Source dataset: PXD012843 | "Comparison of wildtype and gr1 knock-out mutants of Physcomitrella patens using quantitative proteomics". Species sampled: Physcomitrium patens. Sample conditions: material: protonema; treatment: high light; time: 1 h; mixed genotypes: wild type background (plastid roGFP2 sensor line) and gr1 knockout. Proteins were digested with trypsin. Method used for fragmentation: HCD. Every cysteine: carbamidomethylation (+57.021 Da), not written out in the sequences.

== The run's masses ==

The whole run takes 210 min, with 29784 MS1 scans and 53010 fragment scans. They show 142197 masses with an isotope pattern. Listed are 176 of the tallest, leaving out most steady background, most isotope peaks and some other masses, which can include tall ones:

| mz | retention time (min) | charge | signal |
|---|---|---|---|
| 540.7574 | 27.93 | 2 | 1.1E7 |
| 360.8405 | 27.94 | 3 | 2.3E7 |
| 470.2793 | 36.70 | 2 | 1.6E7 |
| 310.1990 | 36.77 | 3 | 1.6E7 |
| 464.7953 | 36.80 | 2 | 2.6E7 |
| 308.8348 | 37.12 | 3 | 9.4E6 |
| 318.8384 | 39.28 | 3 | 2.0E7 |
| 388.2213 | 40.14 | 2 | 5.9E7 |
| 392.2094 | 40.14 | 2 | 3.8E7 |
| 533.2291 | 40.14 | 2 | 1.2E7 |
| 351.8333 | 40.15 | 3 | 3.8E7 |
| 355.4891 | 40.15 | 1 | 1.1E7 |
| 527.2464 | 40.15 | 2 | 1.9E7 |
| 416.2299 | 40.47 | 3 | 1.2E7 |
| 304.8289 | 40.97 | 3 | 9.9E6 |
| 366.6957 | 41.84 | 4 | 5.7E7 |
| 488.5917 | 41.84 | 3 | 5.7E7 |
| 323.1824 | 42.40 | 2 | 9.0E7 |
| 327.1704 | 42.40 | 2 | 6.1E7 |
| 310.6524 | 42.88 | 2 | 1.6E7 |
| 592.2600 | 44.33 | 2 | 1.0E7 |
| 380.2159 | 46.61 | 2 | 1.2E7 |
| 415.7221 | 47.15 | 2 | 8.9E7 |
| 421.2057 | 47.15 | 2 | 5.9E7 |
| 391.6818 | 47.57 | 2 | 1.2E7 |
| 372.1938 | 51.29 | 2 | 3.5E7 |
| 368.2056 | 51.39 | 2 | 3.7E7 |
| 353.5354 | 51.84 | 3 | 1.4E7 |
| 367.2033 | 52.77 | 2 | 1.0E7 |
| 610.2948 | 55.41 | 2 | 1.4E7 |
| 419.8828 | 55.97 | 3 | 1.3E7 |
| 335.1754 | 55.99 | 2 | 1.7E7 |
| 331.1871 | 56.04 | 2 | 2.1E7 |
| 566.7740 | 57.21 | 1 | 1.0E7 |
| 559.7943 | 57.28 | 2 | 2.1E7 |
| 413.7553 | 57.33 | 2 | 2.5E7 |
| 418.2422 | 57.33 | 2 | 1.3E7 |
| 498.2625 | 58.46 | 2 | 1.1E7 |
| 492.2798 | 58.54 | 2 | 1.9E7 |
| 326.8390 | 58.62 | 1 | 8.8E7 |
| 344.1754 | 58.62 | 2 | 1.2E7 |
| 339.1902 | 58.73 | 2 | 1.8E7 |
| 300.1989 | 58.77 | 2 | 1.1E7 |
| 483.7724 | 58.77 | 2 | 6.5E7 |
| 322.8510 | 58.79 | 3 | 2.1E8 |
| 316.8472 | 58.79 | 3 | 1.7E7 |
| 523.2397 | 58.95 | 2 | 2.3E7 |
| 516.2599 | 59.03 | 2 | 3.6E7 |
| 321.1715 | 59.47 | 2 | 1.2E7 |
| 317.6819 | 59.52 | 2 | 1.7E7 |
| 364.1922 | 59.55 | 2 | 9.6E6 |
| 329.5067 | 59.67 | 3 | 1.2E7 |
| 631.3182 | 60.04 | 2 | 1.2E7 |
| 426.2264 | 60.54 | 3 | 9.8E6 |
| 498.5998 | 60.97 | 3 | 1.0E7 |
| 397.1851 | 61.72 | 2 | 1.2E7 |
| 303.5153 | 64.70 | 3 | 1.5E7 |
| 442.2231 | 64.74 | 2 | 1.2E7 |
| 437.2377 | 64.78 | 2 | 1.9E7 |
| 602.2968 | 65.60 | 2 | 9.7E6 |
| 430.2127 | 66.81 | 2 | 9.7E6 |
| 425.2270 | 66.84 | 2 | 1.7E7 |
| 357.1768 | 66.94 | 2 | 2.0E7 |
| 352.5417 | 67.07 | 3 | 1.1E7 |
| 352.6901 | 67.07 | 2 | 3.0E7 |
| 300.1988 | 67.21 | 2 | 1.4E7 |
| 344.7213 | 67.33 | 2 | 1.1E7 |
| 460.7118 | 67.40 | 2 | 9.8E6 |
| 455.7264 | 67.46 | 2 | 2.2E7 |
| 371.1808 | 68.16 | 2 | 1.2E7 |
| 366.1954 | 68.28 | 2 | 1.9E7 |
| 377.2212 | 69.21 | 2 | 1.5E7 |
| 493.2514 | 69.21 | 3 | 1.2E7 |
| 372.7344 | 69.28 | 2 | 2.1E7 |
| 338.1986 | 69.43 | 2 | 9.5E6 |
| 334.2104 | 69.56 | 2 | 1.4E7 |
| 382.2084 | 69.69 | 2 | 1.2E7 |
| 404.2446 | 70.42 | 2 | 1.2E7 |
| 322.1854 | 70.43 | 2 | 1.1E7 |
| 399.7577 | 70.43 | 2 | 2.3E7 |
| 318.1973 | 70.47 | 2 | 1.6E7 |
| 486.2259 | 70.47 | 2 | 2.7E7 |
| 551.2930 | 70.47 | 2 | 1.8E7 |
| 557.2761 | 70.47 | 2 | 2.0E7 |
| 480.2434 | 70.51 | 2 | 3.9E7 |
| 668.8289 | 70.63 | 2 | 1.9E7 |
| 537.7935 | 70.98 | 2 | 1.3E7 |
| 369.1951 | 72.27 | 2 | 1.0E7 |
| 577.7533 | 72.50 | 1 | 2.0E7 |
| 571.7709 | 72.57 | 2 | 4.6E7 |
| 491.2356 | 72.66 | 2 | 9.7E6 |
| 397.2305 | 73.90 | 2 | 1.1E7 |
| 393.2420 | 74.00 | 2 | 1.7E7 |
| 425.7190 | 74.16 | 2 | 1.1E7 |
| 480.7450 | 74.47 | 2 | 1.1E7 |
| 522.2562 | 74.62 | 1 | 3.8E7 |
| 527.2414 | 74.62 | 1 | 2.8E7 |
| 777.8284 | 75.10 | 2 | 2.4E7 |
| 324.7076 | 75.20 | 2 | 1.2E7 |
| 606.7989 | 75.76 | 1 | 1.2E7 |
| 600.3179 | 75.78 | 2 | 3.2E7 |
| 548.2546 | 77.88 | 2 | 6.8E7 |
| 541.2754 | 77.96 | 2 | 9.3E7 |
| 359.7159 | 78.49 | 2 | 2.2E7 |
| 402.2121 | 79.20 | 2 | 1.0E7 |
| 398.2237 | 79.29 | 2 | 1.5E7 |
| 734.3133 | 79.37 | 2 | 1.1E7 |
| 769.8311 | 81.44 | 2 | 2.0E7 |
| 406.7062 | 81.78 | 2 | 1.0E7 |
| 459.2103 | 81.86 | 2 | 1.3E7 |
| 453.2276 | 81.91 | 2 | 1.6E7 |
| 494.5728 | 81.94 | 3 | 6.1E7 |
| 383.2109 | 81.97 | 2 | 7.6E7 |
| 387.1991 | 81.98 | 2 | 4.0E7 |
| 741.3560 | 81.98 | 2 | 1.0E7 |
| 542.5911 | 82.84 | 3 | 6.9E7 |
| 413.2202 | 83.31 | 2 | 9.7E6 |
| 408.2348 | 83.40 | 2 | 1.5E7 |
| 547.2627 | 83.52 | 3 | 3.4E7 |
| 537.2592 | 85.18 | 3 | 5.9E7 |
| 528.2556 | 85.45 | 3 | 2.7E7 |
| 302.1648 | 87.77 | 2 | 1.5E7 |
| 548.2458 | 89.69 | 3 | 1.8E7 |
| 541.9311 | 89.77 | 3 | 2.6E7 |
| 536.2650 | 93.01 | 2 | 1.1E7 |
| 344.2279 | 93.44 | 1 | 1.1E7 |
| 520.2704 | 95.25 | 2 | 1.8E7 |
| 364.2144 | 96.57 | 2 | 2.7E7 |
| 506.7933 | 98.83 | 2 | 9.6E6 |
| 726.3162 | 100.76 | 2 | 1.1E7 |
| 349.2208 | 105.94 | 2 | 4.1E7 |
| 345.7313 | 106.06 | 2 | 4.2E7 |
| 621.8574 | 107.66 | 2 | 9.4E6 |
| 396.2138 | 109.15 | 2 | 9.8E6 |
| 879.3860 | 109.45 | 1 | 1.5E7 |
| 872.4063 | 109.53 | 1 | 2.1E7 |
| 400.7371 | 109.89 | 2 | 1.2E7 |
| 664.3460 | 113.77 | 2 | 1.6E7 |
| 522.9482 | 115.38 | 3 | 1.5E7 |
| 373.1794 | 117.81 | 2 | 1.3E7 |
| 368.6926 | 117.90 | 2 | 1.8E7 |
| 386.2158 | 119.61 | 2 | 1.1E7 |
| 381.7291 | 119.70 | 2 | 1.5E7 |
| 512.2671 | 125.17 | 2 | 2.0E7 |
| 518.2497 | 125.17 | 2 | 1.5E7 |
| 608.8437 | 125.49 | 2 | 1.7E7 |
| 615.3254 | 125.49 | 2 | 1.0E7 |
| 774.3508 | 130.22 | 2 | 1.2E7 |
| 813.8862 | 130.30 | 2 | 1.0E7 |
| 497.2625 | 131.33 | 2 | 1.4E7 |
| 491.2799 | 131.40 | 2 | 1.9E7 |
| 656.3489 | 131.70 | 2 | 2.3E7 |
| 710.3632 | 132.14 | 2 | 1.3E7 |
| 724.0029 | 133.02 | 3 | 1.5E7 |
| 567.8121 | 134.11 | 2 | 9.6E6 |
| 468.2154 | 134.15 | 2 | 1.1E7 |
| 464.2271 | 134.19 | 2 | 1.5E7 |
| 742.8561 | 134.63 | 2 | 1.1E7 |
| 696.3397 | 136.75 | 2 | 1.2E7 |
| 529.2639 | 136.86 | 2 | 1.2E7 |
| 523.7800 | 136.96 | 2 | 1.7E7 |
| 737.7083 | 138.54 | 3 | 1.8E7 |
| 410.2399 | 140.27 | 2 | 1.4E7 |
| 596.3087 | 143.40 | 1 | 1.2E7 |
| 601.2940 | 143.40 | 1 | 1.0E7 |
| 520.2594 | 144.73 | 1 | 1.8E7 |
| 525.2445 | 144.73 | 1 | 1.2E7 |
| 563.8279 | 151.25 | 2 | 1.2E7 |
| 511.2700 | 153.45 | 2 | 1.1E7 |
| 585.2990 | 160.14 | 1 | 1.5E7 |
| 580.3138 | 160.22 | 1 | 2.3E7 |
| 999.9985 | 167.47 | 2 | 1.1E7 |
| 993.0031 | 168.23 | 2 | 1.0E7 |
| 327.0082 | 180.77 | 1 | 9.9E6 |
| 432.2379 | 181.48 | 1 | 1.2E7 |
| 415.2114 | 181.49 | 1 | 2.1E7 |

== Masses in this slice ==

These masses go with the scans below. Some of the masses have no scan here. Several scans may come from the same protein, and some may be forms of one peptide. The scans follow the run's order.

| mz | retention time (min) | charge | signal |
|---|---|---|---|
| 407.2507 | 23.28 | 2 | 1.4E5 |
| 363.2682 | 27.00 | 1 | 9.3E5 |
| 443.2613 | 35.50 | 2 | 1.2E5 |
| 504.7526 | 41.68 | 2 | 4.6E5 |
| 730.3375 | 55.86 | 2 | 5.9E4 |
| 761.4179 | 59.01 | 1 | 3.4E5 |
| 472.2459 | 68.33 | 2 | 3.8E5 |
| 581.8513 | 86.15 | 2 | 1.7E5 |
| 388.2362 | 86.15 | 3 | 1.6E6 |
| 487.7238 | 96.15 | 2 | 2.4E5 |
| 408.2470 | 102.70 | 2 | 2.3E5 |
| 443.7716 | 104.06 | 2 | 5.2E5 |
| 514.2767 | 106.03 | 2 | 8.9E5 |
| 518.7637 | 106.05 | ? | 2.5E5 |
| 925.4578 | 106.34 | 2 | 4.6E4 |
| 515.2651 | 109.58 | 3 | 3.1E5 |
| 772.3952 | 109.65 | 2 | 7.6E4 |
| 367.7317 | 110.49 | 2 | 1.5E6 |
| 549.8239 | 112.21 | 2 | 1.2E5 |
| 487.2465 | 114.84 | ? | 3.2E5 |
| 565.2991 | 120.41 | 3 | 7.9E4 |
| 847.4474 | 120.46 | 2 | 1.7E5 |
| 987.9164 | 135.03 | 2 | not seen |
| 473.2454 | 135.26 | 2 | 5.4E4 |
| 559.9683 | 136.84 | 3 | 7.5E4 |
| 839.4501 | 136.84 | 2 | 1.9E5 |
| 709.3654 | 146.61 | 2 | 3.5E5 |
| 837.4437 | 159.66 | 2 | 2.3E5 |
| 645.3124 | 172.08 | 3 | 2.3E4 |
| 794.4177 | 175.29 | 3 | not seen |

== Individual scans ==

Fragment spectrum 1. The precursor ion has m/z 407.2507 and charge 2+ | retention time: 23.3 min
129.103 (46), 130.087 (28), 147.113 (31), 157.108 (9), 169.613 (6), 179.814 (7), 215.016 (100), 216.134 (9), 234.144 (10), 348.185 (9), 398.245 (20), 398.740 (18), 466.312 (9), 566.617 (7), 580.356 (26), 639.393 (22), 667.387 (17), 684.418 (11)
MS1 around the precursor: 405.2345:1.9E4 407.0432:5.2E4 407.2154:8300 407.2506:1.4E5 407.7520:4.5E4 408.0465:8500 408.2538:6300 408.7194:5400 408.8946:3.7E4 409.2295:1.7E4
Peptide candidates:
1) RPVLGGSK, highly likely, 90%
Assigned peaks:
y1-H2O 129.103
y1-NH3 130.087
y1 147.113
y2-H2O 216.134
y2 234.144
y4 348.185
prec-H2O++ 398.245
prec-NH3++ 398.740
b4 466.312
b6 580.356
a7 639.393
b7 667.387

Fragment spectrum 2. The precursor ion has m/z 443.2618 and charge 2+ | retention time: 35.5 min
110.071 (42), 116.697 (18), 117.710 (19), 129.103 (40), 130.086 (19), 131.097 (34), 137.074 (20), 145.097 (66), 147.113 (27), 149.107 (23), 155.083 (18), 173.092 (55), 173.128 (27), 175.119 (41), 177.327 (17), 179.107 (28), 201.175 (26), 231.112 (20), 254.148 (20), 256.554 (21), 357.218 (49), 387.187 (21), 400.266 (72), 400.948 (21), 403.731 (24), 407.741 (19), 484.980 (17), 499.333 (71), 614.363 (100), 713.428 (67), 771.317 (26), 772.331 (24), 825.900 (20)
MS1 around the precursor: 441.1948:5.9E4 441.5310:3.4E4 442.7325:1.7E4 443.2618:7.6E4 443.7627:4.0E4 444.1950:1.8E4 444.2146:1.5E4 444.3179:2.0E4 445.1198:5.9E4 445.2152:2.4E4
Peptide candidates:
1) ATVDVPKR, almost certain, 99%
Assigned peaks:
a2 145.097
b2-H2O 155.083
b2 173.092
y1 175.119
b3-H2O 254.148
y6++ 357.218
b4 387.187
y3 400.266
y7++ 407.741
y4 499.333
y5 614.363
y6 713.428

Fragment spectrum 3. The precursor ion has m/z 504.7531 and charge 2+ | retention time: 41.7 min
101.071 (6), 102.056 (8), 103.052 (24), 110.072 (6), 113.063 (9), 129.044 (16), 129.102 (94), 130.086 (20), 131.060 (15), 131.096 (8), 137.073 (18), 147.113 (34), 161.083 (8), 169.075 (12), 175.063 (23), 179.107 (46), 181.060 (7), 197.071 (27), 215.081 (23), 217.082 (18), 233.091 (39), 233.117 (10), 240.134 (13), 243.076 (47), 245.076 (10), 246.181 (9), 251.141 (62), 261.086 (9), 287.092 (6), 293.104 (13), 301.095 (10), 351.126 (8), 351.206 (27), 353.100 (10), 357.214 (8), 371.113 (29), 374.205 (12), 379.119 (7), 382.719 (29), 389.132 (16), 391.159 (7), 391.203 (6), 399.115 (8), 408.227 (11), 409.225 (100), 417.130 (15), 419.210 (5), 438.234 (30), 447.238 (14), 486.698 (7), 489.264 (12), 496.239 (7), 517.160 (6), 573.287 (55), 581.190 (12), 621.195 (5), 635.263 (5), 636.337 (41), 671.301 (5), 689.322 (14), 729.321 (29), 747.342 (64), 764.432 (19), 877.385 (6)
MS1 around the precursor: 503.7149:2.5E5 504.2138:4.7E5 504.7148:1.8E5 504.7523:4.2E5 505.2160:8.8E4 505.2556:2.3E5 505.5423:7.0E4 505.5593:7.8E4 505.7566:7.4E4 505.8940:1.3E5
Peptide candidates:
1) DEKFDQVK, almost certain, 99%
Assigned peaks:
Q immonium 101.071
E immonium 102.056
y1-H2O 129.102
y1-NH3 130.086
y1 147.113
a2 217.082
b2 245.076
y2 246.181
y3-NH3 357.214
y6-NH3++ 374.205
y6++ 382.719
FDQ internal 391.159
y7-H2O++ 438.234
y7++ 447.238
y4 489.264
prec-NH3++ 496.239
b5 635.263
y5 636.337
y6 764.432

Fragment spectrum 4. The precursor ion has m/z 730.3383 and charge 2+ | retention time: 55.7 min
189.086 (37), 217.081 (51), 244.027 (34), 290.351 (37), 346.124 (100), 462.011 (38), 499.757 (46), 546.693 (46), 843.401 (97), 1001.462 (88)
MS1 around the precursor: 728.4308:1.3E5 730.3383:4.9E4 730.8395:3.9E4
Peptide candidates:
1) SEEIGTPEEQGQR, highly likely, 90%
Assigned peaks:
a2 189.086
b2 217.081
b3 346.124
y7 843.401
y9 1001.462

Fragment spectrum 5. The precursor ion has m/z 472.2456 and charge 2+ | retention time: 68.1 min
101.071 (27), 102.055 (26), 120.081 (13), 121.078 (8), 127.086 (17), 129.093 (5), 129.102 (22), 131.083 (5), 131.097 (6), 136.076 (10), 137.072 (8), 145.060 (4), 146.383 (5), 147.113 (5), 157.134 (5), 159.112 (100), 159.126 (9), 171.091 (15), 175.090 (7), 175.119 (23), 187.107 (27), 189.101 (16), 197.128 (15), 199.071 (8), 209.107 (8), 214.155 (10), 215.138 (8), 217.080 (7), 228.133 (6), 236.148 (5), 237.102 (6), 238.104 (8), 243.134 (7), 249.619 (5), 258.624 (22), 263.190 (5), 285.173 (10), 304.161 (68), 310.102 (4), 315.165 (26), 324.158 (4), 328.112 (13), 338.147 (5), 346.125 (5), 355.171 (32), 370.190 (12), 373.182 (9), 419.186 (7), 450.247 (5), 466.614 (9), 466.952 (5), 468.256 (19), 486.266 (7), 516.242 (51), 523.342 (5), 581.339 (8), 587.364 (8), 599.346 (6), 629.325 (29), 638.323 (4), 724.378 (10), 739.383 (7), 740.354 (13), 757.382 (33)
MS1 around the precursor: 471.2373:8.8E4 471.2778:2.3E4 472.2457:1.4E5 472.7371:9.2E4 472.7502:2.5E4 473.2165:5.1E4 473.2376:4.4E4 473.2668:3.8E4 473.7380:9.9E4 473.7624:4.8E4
Peptide candidates:
1) SVQLPDER, almost certain, 99%
Assigned peaks:
Q immonium 101.071
E immonium 102.055
a2 159.112
y1 175.119
b2 187.107
VQ internal 228.133
y4-H2O++ 249.619
y4++ 258.624
y2 304.161
b3 315.165
y6-H2O++ 370.190
y3 419.186
y4 516.242
y5 629.325
y6-NH3 740.354
y6 757.382

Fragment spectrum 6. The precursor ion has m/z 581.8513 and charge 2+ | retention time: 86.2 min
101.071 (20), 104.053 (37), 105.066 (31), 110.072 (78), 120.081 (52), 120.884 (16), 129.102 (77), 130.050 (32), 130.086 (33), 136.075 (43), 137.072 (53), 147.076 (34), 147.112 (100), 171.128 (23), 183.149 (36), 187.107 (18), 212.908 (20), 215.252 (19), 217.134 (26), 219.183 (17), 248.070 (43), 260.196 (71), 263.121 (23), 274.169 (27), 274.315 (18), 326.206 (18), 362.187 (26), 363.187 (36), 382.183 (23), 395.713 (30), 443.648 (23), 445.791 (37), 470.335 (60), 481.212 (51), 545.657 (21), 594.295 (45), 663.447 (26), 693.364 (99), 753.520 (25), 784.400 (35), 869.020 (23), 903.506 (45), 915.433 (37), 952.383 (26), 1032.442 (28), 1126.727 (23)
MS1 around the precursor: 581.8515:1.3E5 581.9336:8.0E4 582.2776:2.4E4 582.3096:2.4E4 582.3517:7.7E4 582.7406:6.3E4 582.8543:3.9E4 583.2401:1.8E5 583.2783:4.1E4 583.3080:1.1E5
Peptide candidates:
1) SGQHAIVPILK, almost certain, 99%
Assigned peaks:
Q immonium 101.071
H immonium 110.072
y1-H2O 129.102
y1-NH3 130.086
y1 147.112
y2 260.196
b8++ 395.713
y8++ 445.791
y4 470.335
b5 481.212
b6 594.295
b7 693.364
y7 753.520
b9 903.506

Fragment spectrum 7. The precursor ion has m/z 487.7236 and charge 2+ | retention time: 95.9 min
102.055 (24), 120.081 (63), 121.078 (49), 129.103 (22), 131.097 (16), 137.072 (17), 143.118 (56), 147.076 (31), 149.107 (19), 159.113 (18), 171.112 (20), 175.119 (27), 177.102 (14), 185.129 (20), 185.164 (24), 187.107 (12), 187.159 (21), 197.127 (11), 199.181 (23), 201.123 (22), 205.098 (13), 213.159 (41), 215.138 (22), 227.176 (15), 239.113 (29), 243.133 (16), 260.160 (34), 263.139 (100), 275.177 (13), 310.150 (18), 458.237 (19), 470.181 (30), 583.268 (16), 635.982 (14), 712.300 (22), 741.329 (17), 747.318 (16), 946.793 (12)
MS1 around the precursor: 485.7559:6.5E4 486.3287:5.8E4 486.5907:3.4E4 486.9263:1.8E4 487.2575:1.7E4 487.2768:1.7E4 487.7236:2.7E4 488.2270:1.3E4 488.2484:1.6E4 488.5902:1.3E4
Peptide candidates:
1) THACIEPF, almost certain, 98%
Assigned peaks:
E immonium 102.055
F immonium 120.081
b2 239.113
y2 263.139
b3 310.150
b4 470.181
b5 583.268
b6 712.300

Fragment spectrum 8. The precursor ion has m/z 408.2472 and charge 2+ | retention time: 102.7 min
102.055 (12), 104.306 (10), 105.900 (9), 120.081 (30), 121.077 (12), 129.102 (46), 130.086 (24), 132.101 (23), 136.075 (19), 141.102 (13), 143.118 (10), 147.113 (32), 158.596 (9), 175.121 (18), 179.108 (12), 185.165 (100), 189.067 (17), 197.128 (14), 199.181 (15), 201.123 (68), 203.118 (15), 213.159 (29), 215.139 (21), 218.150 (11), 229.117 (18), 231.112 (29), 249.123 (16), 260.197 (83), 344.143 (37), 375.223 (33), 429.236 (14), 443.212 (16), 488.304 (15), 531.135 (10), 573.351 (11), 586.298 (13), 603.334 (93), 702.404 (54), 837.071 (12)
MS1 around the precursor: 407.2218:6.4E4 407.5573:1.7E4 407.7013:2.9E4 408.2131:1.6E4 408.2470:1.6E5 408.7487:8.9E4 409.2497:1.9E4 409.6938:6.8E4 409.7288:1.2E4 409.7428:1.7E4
Peptide candidates:
1) IVDIDLK, almost certain, 99%
Assigned peaks:
y1-H2O 129.102
y1-NH3 130.086
y1 147.113
a2 185.165
DI-CO internal 201.123
b2 213.159
DI internal 229.117
y2 260.197
DID internal 344.143
y3 375.223
VDID internal 443.212
y4 488.304
y5 603.334
y6 702.404

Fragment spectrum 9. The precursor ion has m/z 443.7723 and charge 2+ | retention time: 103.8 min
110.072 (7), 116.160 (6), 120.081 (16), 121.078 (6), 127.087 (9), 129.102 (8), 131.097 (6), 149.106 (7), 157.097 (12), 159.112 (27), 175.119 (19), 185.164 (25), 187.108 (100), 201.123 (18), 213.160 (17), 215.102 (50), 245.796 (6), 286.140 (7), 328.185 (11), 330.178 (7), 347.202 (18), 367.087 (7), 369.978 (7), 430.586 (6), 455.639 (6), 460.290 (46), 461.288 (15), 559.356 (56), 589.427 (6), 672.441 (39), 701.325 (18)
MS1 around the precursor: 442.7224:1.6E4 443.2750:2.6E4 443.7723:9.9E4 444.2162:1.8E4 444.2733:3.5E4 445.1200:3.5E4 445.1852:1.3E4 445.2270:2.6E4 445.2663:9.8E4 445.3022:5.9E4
Peptide candidates:
1) DVIVIATR, almost certain, 99%
Assigned peaks:
y1 175.119
VI-CO internal 185.164
a2 187.108
VI internal 213.160
b2 215.102
b3 328.185
y3-NH3 330.178
y3 347.202
y4 460.290
y5 559.356
y6 672.441

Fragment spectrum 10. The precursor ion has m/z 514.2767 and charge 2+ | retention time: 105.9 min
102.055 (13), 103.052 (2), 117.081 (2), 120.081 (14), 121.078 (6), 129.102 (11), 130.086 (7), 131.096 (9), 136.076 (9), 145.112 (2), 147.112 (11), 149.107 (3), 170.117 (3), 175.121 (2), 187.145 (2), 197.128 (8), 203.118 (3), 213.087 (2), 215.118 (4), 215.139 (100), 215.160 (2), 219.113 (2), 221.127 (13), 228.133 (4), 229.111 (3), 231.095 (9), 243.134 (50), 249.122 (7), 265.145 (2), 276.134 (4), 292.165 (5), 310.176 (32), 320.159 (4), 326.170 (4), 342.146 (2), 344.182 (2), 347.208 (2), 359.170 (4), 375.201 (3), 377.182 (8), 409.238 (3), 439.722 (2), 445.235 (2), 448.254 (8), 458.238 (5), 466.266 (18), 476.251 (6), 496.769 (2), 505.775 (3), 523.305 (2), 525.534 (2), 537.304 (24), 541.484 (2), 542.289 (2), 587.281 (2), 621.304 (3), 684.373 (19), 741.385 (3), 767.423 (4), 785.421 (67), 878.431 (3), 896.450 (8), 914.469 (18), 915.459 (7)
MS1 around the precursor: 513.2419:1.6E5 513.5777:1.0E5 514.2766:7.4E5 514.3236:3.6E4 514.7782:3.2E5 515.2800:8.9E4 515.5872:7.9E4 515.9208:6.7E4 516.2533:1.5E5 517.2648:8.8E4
Peptide candidates:
1) LETFAGVYK, almost certain, 99%
Assigned peaks:
E immonium 102.055
F immonium 120.081
y1-H2O 129.102
y1-NH3 130.086
Y immonium 136.076
y1 147.112
a2 215.139
FA internal 219.113
TF-CO internal 221.127
AGV internal 228.133
b2 243.134
TF internal 249.122
FAG internal 276.134
y2-H2O 292.165
y2 310.176
TFA internal 320.159
b3-H2O 326.170
b3 344.182
FAGV internal 375.201
TFAG internal 377.182
y4-H2O 448.254
y4 466.266
y5 537.304
y6 684.373
y7 785.421
y8-H2O 896.450
y8 914.469

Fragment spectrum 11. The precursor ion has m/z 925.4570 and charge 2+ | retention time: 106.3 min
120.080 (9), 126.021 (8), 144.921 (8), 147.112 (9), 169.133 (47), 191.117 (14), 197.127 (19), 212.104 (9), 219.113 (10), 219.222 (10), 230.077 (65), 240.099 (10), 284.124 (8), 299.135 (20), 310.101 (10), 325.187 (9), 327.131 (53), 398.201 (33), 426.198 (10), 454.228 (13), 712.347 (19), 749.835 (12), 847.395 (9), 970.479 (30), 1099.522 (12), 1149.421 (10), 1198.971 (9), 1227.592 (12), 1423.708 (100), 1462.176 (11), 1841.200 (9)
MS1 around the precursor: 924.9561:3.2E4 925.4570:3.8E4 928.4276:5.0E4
Peptide candidates:
1) DNPVPVQEPESVGEQPK with an M+1 precursor, highly likely, 90%
Assigned peaks:
y1 147.112
PV-CO internal 169.133
PV internal 197.127
NP internal 212.104
b2 230.077
a3 299.135
b3-NH3 310.101
PVQ internal 325.187
b3 327.131
a4 398.201
b4 426.198
PVQE internal 454.228
y13++ 712.347
y9 970.479
y10 1099.522
y11 1227.592
y13 1423.708

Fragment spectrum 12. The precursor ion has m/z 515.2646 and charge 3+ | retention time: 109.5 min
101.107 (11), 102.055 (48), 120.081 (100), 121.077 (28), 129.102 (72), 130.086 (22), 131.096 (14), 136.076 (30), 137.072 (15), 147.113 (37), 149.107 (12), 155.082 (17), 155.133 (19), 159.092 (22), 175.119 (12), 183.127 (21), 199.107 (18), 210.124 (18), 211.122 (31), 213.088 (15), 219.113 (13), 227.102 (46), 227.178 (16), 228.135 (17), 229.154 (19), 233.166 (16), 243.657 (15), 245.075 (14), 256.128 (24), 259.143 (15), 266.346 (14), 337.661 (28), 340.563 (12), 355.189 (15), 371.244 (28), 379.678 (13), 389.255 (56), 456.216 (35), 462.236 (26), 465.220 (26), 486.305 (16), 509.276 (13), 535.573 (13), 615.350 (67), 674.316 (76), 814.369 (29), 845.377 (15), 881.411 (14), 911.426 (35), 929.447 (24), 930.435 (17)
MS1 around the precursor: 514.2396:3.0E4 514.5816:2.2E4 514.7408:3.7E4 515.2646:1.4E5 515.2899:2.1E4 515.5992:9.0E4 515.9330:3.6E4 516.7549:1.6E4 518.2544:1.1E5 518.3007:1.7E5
Peptide candidates:
1) KFIPEPGTPDWEK, almost certain, 99%
Assigned peaks:
a1 101.107
E immonium 102.055
F immonium 120.081
y1-H2O 129.102
y1-NH3 130.086
y1 147.113
PG internal 155.082
W immonium 159.092
TP internal 199.107
PD internal 213.088
PE internal 227.102
b4++ 243.657
PGT internal 256.128
b2-NH3 259.143
y5++ 337.661
b3-H2O 371.244
b3 389.255
y8-H2O++ 456.216
y3 462.236
y8++ 465.220
b4 486.305
b5 615.350
y5 674.316
y7-H2O 814.369
y8-H2O 911.426
y8 929.447

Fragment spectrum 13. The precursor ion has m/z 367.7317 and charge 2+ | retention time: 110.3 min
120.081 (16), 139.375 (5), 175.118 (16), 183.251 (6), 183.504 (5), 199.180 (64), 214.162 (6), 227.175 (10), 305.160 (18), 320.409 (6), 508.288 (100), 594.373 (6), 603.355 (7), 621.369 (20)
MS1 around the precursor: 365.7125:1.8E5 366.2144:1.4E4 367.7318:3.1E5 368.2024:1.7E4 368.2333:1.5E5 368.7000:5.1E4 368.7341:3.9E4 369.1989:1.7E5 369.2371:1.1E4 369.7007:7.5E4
Peptide candidates:
1) LLAHLPA, about even, 50%
Assigned peaks:
a2 199.180
b2 227.175
y5 508.288
y6 621.369

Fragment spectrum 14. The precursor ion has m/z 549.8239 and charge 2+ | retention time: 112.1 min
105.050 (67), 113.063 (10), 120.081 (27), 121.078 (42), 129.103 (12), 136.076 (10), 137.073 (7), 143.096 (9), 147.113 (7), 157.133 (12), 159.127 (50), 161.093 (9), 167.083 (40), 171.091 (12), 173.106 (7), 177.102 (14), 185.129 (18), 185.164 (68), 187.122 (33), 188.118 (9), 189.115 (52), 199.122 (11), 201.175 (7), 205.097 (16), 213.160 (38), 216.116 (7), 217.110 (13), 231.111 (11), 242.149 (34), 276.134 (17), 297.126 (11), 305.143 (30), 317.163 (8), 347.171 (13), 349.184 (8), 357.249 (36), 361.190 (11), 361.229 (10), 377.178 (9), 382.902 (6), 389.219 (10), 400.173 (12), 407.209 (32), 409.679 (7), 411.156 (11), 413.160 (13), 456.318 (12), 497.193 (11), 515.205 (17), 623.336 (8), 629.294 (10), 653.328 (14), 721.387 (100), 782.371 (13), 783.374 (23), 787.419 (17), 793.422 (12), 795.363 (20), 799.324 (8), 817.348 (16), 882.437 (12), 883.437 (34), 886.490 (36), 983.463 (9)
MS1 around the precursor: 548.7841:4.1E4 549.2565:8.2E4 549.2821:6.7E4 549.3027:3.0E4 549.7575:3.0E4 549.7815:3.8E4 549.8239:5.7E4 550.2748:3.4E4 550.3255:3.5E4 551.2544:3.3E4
Peptide candidates:
1) VLVSEDVPIK, almost certain, 98%
Assigned peaks:
y1-H2O 129.103
y1 147.113
a2 185.164
b2 213.160
y3 357.249
y4 456.318
y7 787.419
y8 886.490

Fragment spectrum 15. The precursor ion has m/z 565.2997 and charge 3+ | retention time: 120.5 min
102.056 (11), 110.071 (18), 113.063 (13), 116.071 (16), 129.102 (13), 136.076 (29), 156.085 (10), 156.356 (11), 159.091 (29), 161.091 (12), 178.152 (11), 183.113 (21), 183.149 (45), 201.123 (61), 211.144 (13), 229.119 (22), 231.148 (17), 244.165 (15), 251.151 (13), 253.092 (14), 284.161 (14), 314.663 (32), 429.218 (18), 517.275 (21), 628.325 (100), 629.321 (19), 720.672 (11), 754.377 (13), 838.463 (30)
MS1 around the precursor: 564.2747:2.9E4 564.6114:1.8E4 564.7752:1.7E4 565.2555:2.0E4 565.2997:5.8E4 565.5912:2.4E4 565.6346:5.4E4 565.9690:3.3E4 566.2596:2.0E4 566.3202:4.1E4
Peptide candidates:
1) EVPLAM(ox)AQPIPEGTPK, highly likely, 90%
Assigned peaks:
a1 102.056
y1-H2O 129.102
PL-CO internal 183.149
a2 201.123
PL internal 211.144
b2 229.119
y2 244.165
y6++ 314.663
PLAM(ox) internal 429.218
y6 628.325
y8 838.463

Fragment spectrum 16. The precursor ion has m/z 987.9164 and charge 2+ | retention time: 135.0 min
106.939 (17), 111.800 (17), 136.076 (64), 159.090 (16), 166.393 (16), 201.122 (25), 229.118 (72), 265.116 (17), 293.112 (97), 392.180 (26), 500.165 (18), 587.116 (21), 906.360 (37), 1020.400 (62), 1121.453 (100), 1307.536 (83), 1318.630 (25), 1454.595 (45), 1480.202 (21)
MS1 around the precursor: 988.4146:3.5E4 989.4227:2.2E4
Peptide candidates:
1) VEYEFWTNSNDECGPK, highly likely, 90%
Assigned peaks:
Y immonium 136.076
W immonium 159.090
a2 201.122
b2 229.118
EY-CO internal 265.116
EY internal 293.112
b3 392.180
y8 906.360
y9 1020.400
y10 1121.453
y11 1307.536
y12 1454.595

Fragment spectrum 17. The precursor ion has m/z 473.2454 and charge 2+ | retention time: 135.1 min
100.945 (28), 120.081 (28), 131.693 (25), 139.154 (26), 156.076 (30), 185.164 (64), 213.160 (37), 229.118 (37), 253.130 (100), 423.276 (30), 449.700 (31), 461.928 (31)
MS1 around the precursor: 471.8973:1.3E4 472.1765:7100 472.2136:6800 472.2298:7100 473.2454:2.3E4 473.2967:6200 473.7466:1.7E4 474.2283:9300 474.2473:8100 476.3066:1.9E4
Peptide candidates:
1) LVGEFFPH, about even, 55%
Assigned peaks:
F immonium 120.081
y1 156.076
a2 185.164
b2 213.160
y2 253.130

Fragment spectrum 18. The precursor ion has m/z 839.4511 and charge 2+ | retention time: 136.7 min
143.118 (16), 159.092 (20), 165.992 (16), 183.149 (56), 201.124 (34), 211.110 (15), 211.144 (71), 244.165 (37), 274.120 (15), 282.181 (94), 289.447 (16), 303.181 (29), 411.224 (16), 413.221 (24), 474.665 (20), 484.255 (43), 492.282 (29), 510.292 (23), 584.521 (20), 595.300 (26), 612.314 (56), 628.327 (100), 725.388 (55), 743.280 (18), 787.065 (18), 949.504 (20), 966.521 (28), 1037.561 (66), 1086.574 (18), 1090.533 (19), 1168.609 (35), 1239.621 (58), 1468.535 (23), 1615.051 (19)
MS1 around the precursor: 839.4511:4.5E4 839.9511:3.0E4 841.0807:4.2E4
Peptide candidates:
1) EVPLAMAQPIPEGTPK, highly likely, 90%
Assigned peaks:
PL-CO internal 183.149
a2 201.124
b2-H2O 211.110
PL internal 211.144
y2 244.165
AMA internal 274.120
PLA internal 282.181
y8-NH3++ 411.224
PLAM internal 413.221
PLAMA internal 484.255
b5-H2O 492.282
b5 510.292
PLAMAQ internal 612.314
y6 628.327
y14++ 725.388
y9-NH3 949.504
y9 966.521
y10 1037.561
y11 1168.609

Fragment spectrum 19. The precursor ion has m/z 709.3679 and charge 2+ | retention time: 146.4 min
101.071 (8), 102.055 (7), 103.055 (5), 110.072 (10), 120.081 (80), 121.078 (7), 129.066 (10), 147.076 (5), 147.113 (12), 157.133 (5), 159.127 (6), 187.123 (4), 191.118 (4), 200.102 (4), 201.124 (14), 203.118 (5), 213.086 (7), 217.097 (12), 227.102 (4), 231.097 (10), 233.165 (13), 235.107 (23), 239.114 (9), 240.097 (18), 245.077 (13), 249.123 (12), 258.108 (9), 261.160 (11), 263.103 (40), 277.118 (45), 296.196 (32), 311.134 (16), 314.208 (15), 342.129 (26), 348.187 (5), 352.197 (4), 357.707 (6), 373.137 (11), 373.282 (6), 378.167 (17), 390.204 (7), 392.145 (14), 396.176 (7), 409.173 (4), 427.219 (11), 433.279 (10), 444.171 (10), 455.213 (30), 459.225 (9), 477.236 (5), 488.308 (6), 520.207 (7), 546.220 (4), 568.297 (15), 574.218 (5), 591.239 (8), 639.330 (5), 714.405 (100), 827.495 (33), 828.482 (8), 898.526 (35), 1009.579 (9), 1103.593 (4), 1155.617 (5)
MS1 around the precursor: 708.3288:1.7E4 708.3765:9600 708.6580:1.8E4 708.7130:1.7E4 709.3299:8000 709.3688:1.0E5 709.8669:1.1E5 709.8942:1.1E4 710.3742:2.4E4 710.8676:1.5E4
Peptide candidates:
1) FDEQALPEDLIK, almost certain, 99%
Assigned peaks:
Q immonium 101.071
E immonium 102.055
F immonium 120.081
y1 147.113
QA internal 200.102
PE internal 227.102
a2 235.107
EQ-H2O internal 240.097
DE internal 245.077
EQ internal 258.108
b2 263.103
PED internal 342.129
y6++ 357.707
DEQ internal 373.137
y3 373.282
b3 392.145
DEQA internal 444.171
LPED internal 455.213
y4 488.308
b4 520.207
PEDLI internal 568.297
b5-NH3 574.218
b5 591.239
y6 714.405
y7 827.495
y8 898.526
y10 1155.617

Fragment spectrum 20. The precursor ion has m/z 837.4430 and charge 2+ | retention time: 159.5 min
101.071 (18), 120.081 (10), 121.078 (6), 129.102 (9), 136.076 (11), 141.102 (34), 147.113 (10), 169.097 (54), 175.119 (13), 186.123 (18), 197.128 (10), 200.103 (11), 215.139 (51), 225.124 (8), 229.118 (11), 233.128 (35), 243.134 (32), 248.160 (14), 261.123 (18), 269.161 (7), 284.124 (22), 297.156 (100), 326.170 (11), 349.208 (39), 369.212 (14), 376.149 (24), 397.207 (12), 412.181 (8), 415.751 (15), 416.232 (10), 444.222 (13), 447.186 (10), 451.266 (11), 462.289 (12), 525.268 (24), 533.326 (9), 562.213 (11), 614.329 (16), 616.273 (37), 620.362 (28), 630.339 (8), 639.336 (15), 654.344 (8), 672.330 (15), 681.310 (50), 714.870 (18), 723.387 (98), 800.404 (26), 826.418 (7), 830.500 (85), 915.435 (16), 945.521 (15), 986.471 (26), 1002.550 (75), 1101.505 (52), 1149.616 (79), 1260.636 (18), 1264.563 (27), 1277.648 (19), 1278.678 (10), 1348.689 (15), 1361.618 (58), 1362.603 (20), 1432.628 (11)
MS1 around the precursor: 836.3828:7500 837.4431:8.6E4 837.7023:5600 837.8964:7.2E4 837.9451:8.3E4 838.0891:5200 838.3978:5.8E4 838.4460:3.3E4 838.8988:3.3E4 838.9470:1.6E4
Peptide candidates:
1) LDPAQFGDPISAITTK, almost certain, 99%
Assigned peaks:
Q immonium 101.071
F immonium 120.081
y1-H2O 129.102
PA-CO internal 141.102
y1 147.113
PA internal 169.097
IT-H2O internal 197.128
AQ internal 200.103
IT internal 215.139
b2 229.118
y2 248.160
DPA internal 284.124
PAQ internal 297.156
b3 326.170
y3 349.208
a4 369.212
b4 397.207
DPAQ internal 412.181
y8++ 415.751
PAQF internal 444.222
y4 462.289
b5 525.268
y5 533.326
PAQFGD internal 616.273
y6 620.362
y12-H2O++ 630.339
y12++ 639.336
b6 672.330
y14-NH3++ 714.870
y14++ 723.387
y8 830.500
y9 945.521
y10 1002.550
y11 1149.616
y12-NH3 1260.636
y12 1277.648
y13 1348.689

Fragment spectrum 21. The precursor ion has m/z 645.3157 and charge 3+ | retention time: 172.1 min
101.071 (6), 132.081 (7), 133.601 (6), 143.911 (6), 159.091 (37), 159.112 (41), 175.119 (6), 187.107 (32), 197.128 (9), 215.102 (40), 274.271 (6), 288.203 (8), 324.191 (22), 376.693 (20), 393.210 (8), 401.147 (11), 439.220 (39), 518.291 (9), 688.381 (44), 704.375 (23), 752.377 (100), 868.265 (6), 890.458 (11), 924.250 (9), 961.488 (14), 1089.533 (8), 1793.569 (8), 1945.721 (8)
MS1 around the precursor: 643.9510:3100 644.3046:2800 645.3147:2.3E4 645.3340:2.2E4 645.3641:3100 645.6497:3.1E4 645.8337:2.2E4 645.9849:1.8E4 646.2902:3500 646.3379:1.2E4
Peptide candidates:
1) SVAEDTELQAWWTEIR, almost certain, 99%
Assigned peaks:
Q immonium 101.071
W immonium 159.091
a2 159.112
y1 175.119
b2 187.107
y2 288.203
y4 518.291
y5 704.375
y6 890.458
y7 961.488
y8 1089.533

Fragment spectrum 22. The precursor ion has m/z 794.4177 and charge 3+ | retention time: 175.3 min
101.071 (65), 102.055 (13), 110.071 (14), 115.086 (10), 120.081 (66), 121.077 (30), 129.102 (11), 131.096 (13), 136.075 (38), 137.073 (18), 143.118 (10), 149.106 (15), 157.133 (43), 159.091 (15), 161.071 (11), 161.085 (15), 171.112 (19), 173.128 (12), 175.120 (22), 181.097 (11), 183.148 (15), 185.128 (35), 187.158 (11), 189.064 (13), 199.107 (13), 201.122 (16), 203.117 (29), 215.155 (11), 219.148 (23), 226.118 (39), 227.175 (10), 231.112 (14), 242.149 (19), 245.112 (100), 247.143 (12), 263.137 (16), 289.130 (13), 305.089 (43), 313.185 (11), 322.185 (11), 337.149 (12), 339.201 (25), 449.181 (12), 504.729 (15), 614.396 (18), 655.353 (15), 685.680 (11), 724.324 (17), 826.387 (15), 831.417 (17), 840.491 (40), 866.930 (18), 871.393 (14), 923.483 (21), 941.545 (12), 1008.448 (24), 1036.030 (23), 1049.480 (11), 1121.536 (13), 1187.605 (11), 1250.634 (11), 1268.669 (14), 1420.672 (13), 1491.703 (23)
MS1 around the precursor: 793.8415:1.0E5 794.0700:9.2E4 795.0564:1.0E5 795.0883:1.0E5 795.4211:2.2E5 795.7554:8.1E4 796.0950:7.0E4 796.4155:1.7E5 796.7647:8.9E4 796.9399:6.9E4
Peptide candidates:
1) VFFSNELYLPTETPEGLVGLR, highly likely, 90%
Assigned peaks:
E immonium 102.055
F immonium 120.081
Y immonium 136.075
y1 175.120
a2 219.148
b2 247.143
y6 614.396
b6 724.324
y8 840.491
y9 941.545
y12 1268.669

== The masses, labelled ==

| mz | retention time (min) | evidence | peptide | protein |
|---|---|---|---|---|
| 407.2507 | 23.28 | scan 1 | RPVLGGSK | Lipoxygenase (A0A2K1LA62) |
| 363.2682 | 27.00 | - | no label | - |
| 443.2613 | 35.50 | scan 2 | ATVDVPKR | Lipoxygenase (A0A2K1LA62) |
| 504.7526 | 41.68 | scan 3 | DEKFDQVK | Lipoxygenase (A0A2K1LA62) |
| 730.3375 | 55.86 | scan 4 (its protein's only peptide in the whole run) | SEEIGTPEEQGQR | Uncharacterized protein (A0A2K1K7G3) (rests on one peptide) |
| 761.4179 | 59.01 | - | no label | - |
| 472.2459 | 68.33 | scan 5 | SVQLPDER | Lipoxygenase (A0A2K1LA62) |
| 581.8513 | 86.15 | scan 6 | SGQHAIVPILK | Lipoxygenase (A0A2K1LA62) |
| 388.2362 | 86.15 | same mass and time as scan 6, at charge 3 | SGQHAIVPILK | Lipoxygenase (A0A2K1LA62) |
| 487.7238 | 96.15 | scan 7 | THACIEPF | Lipoxygenase (A0A2K1LA62) |
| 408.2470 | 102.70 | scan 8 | IVDIDLK | RRM domain-containing protein (A0A2K1LB36) |
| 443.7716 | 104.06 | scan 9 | DVIVIATR | 40S ribosomal protein S7 (A0A2K1IJW1) |
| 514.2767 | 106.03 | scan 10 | LETFAGVYK | 40S ribosomal protein S7 (A0A2K1IJW1) |
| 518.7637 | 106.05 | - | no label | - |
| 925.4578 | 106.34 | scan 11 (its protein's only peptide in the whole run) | DNPVPVQEPESVGEQPK with an M+1 precursor | Uncharacterized protein (A0A2K1IFE8) (rests on one peptide) |
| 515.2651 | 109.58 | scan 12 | KFIPEPGTPDWEK | Lipoxygenase (A0A2K1LA62) |
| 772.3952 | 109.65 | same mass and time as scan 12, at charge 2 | KFIPEPGTPDWEK | Lipoxygenase (A0A2K1LA62) |
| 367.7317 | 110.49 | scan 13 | LLAHLPA (only a guess) | Uncharacterized protein (A0A2K1JLS6), if the peptide is right |
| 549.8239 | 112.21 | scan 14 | VLVSEDVPIK | Lipoxygenase (A0A2K1LA62) |
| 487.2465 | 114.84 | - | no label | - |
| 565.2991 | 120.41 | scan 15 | EVPLAM(ox)AQPIPEGTPK | Lipoxygenase (A0A2K1LA62) |
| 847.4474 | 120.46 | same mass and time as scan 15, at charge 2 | EVPLAM(ox)AQPIPEGTPK | Lipoxygenase (A0A2K1LA62) |
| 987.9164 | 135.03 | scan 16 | VEYEFWTNSNDECGPK | Uncharacterized protein (A0A2K1JT83) |
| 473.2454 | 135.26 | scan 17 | LVGEFFPH (uncertain) | Uncharacterized protein (A0A2K1JLS6), if the peptide is right |
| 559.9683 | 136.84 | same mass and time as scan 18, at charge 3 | EVPLAMAQPIPEGTPK | Lipoxygenase (A0A2K1LA62) |
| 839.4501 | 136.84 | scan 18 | EVPLAMAQPIPEGTPK | Lipoxygenase (A0A2K1LA62) |
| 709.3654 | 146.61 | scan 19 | FDEQALPEDLIK | Lipoxygenase (A0A2K1LA62) |
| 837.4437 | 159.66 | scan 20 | LDPAQFGDPISAITTK | Lipoxygenase (A0A2K1LA62) |
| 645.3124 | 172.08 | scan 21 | SVAEDTELQAWWTEIR | Lipoxygenase (A0A2K1LA62) |
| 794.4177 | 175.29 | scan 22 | VFFSNELYLPTETPEGLVGLR | Lipoxygenase (A0A2K1LA62) |

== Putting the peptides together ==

- Scans 1, 2, 3, 5, 6, 7, 12, 14, 15, 18, 19, 20, 21 and 22: 13 peptides of Lipoxygenase (LOC112282145, A0A2K1LA62). These scans cover residues 22-29, 45-60, 156-165, 213-220, 240-260, 301-308, 344-351, 362-372, 487-502, 620-627, 694-705, 756-771 and 831-843 of its 956 residues.
- Scans 9 and 10: 2 peptides of 40S ribosomal protein S7 (LOC112276175, A0A2K1IJW1). These scans cover residues 212-219 and 287-295 of its 314 residues.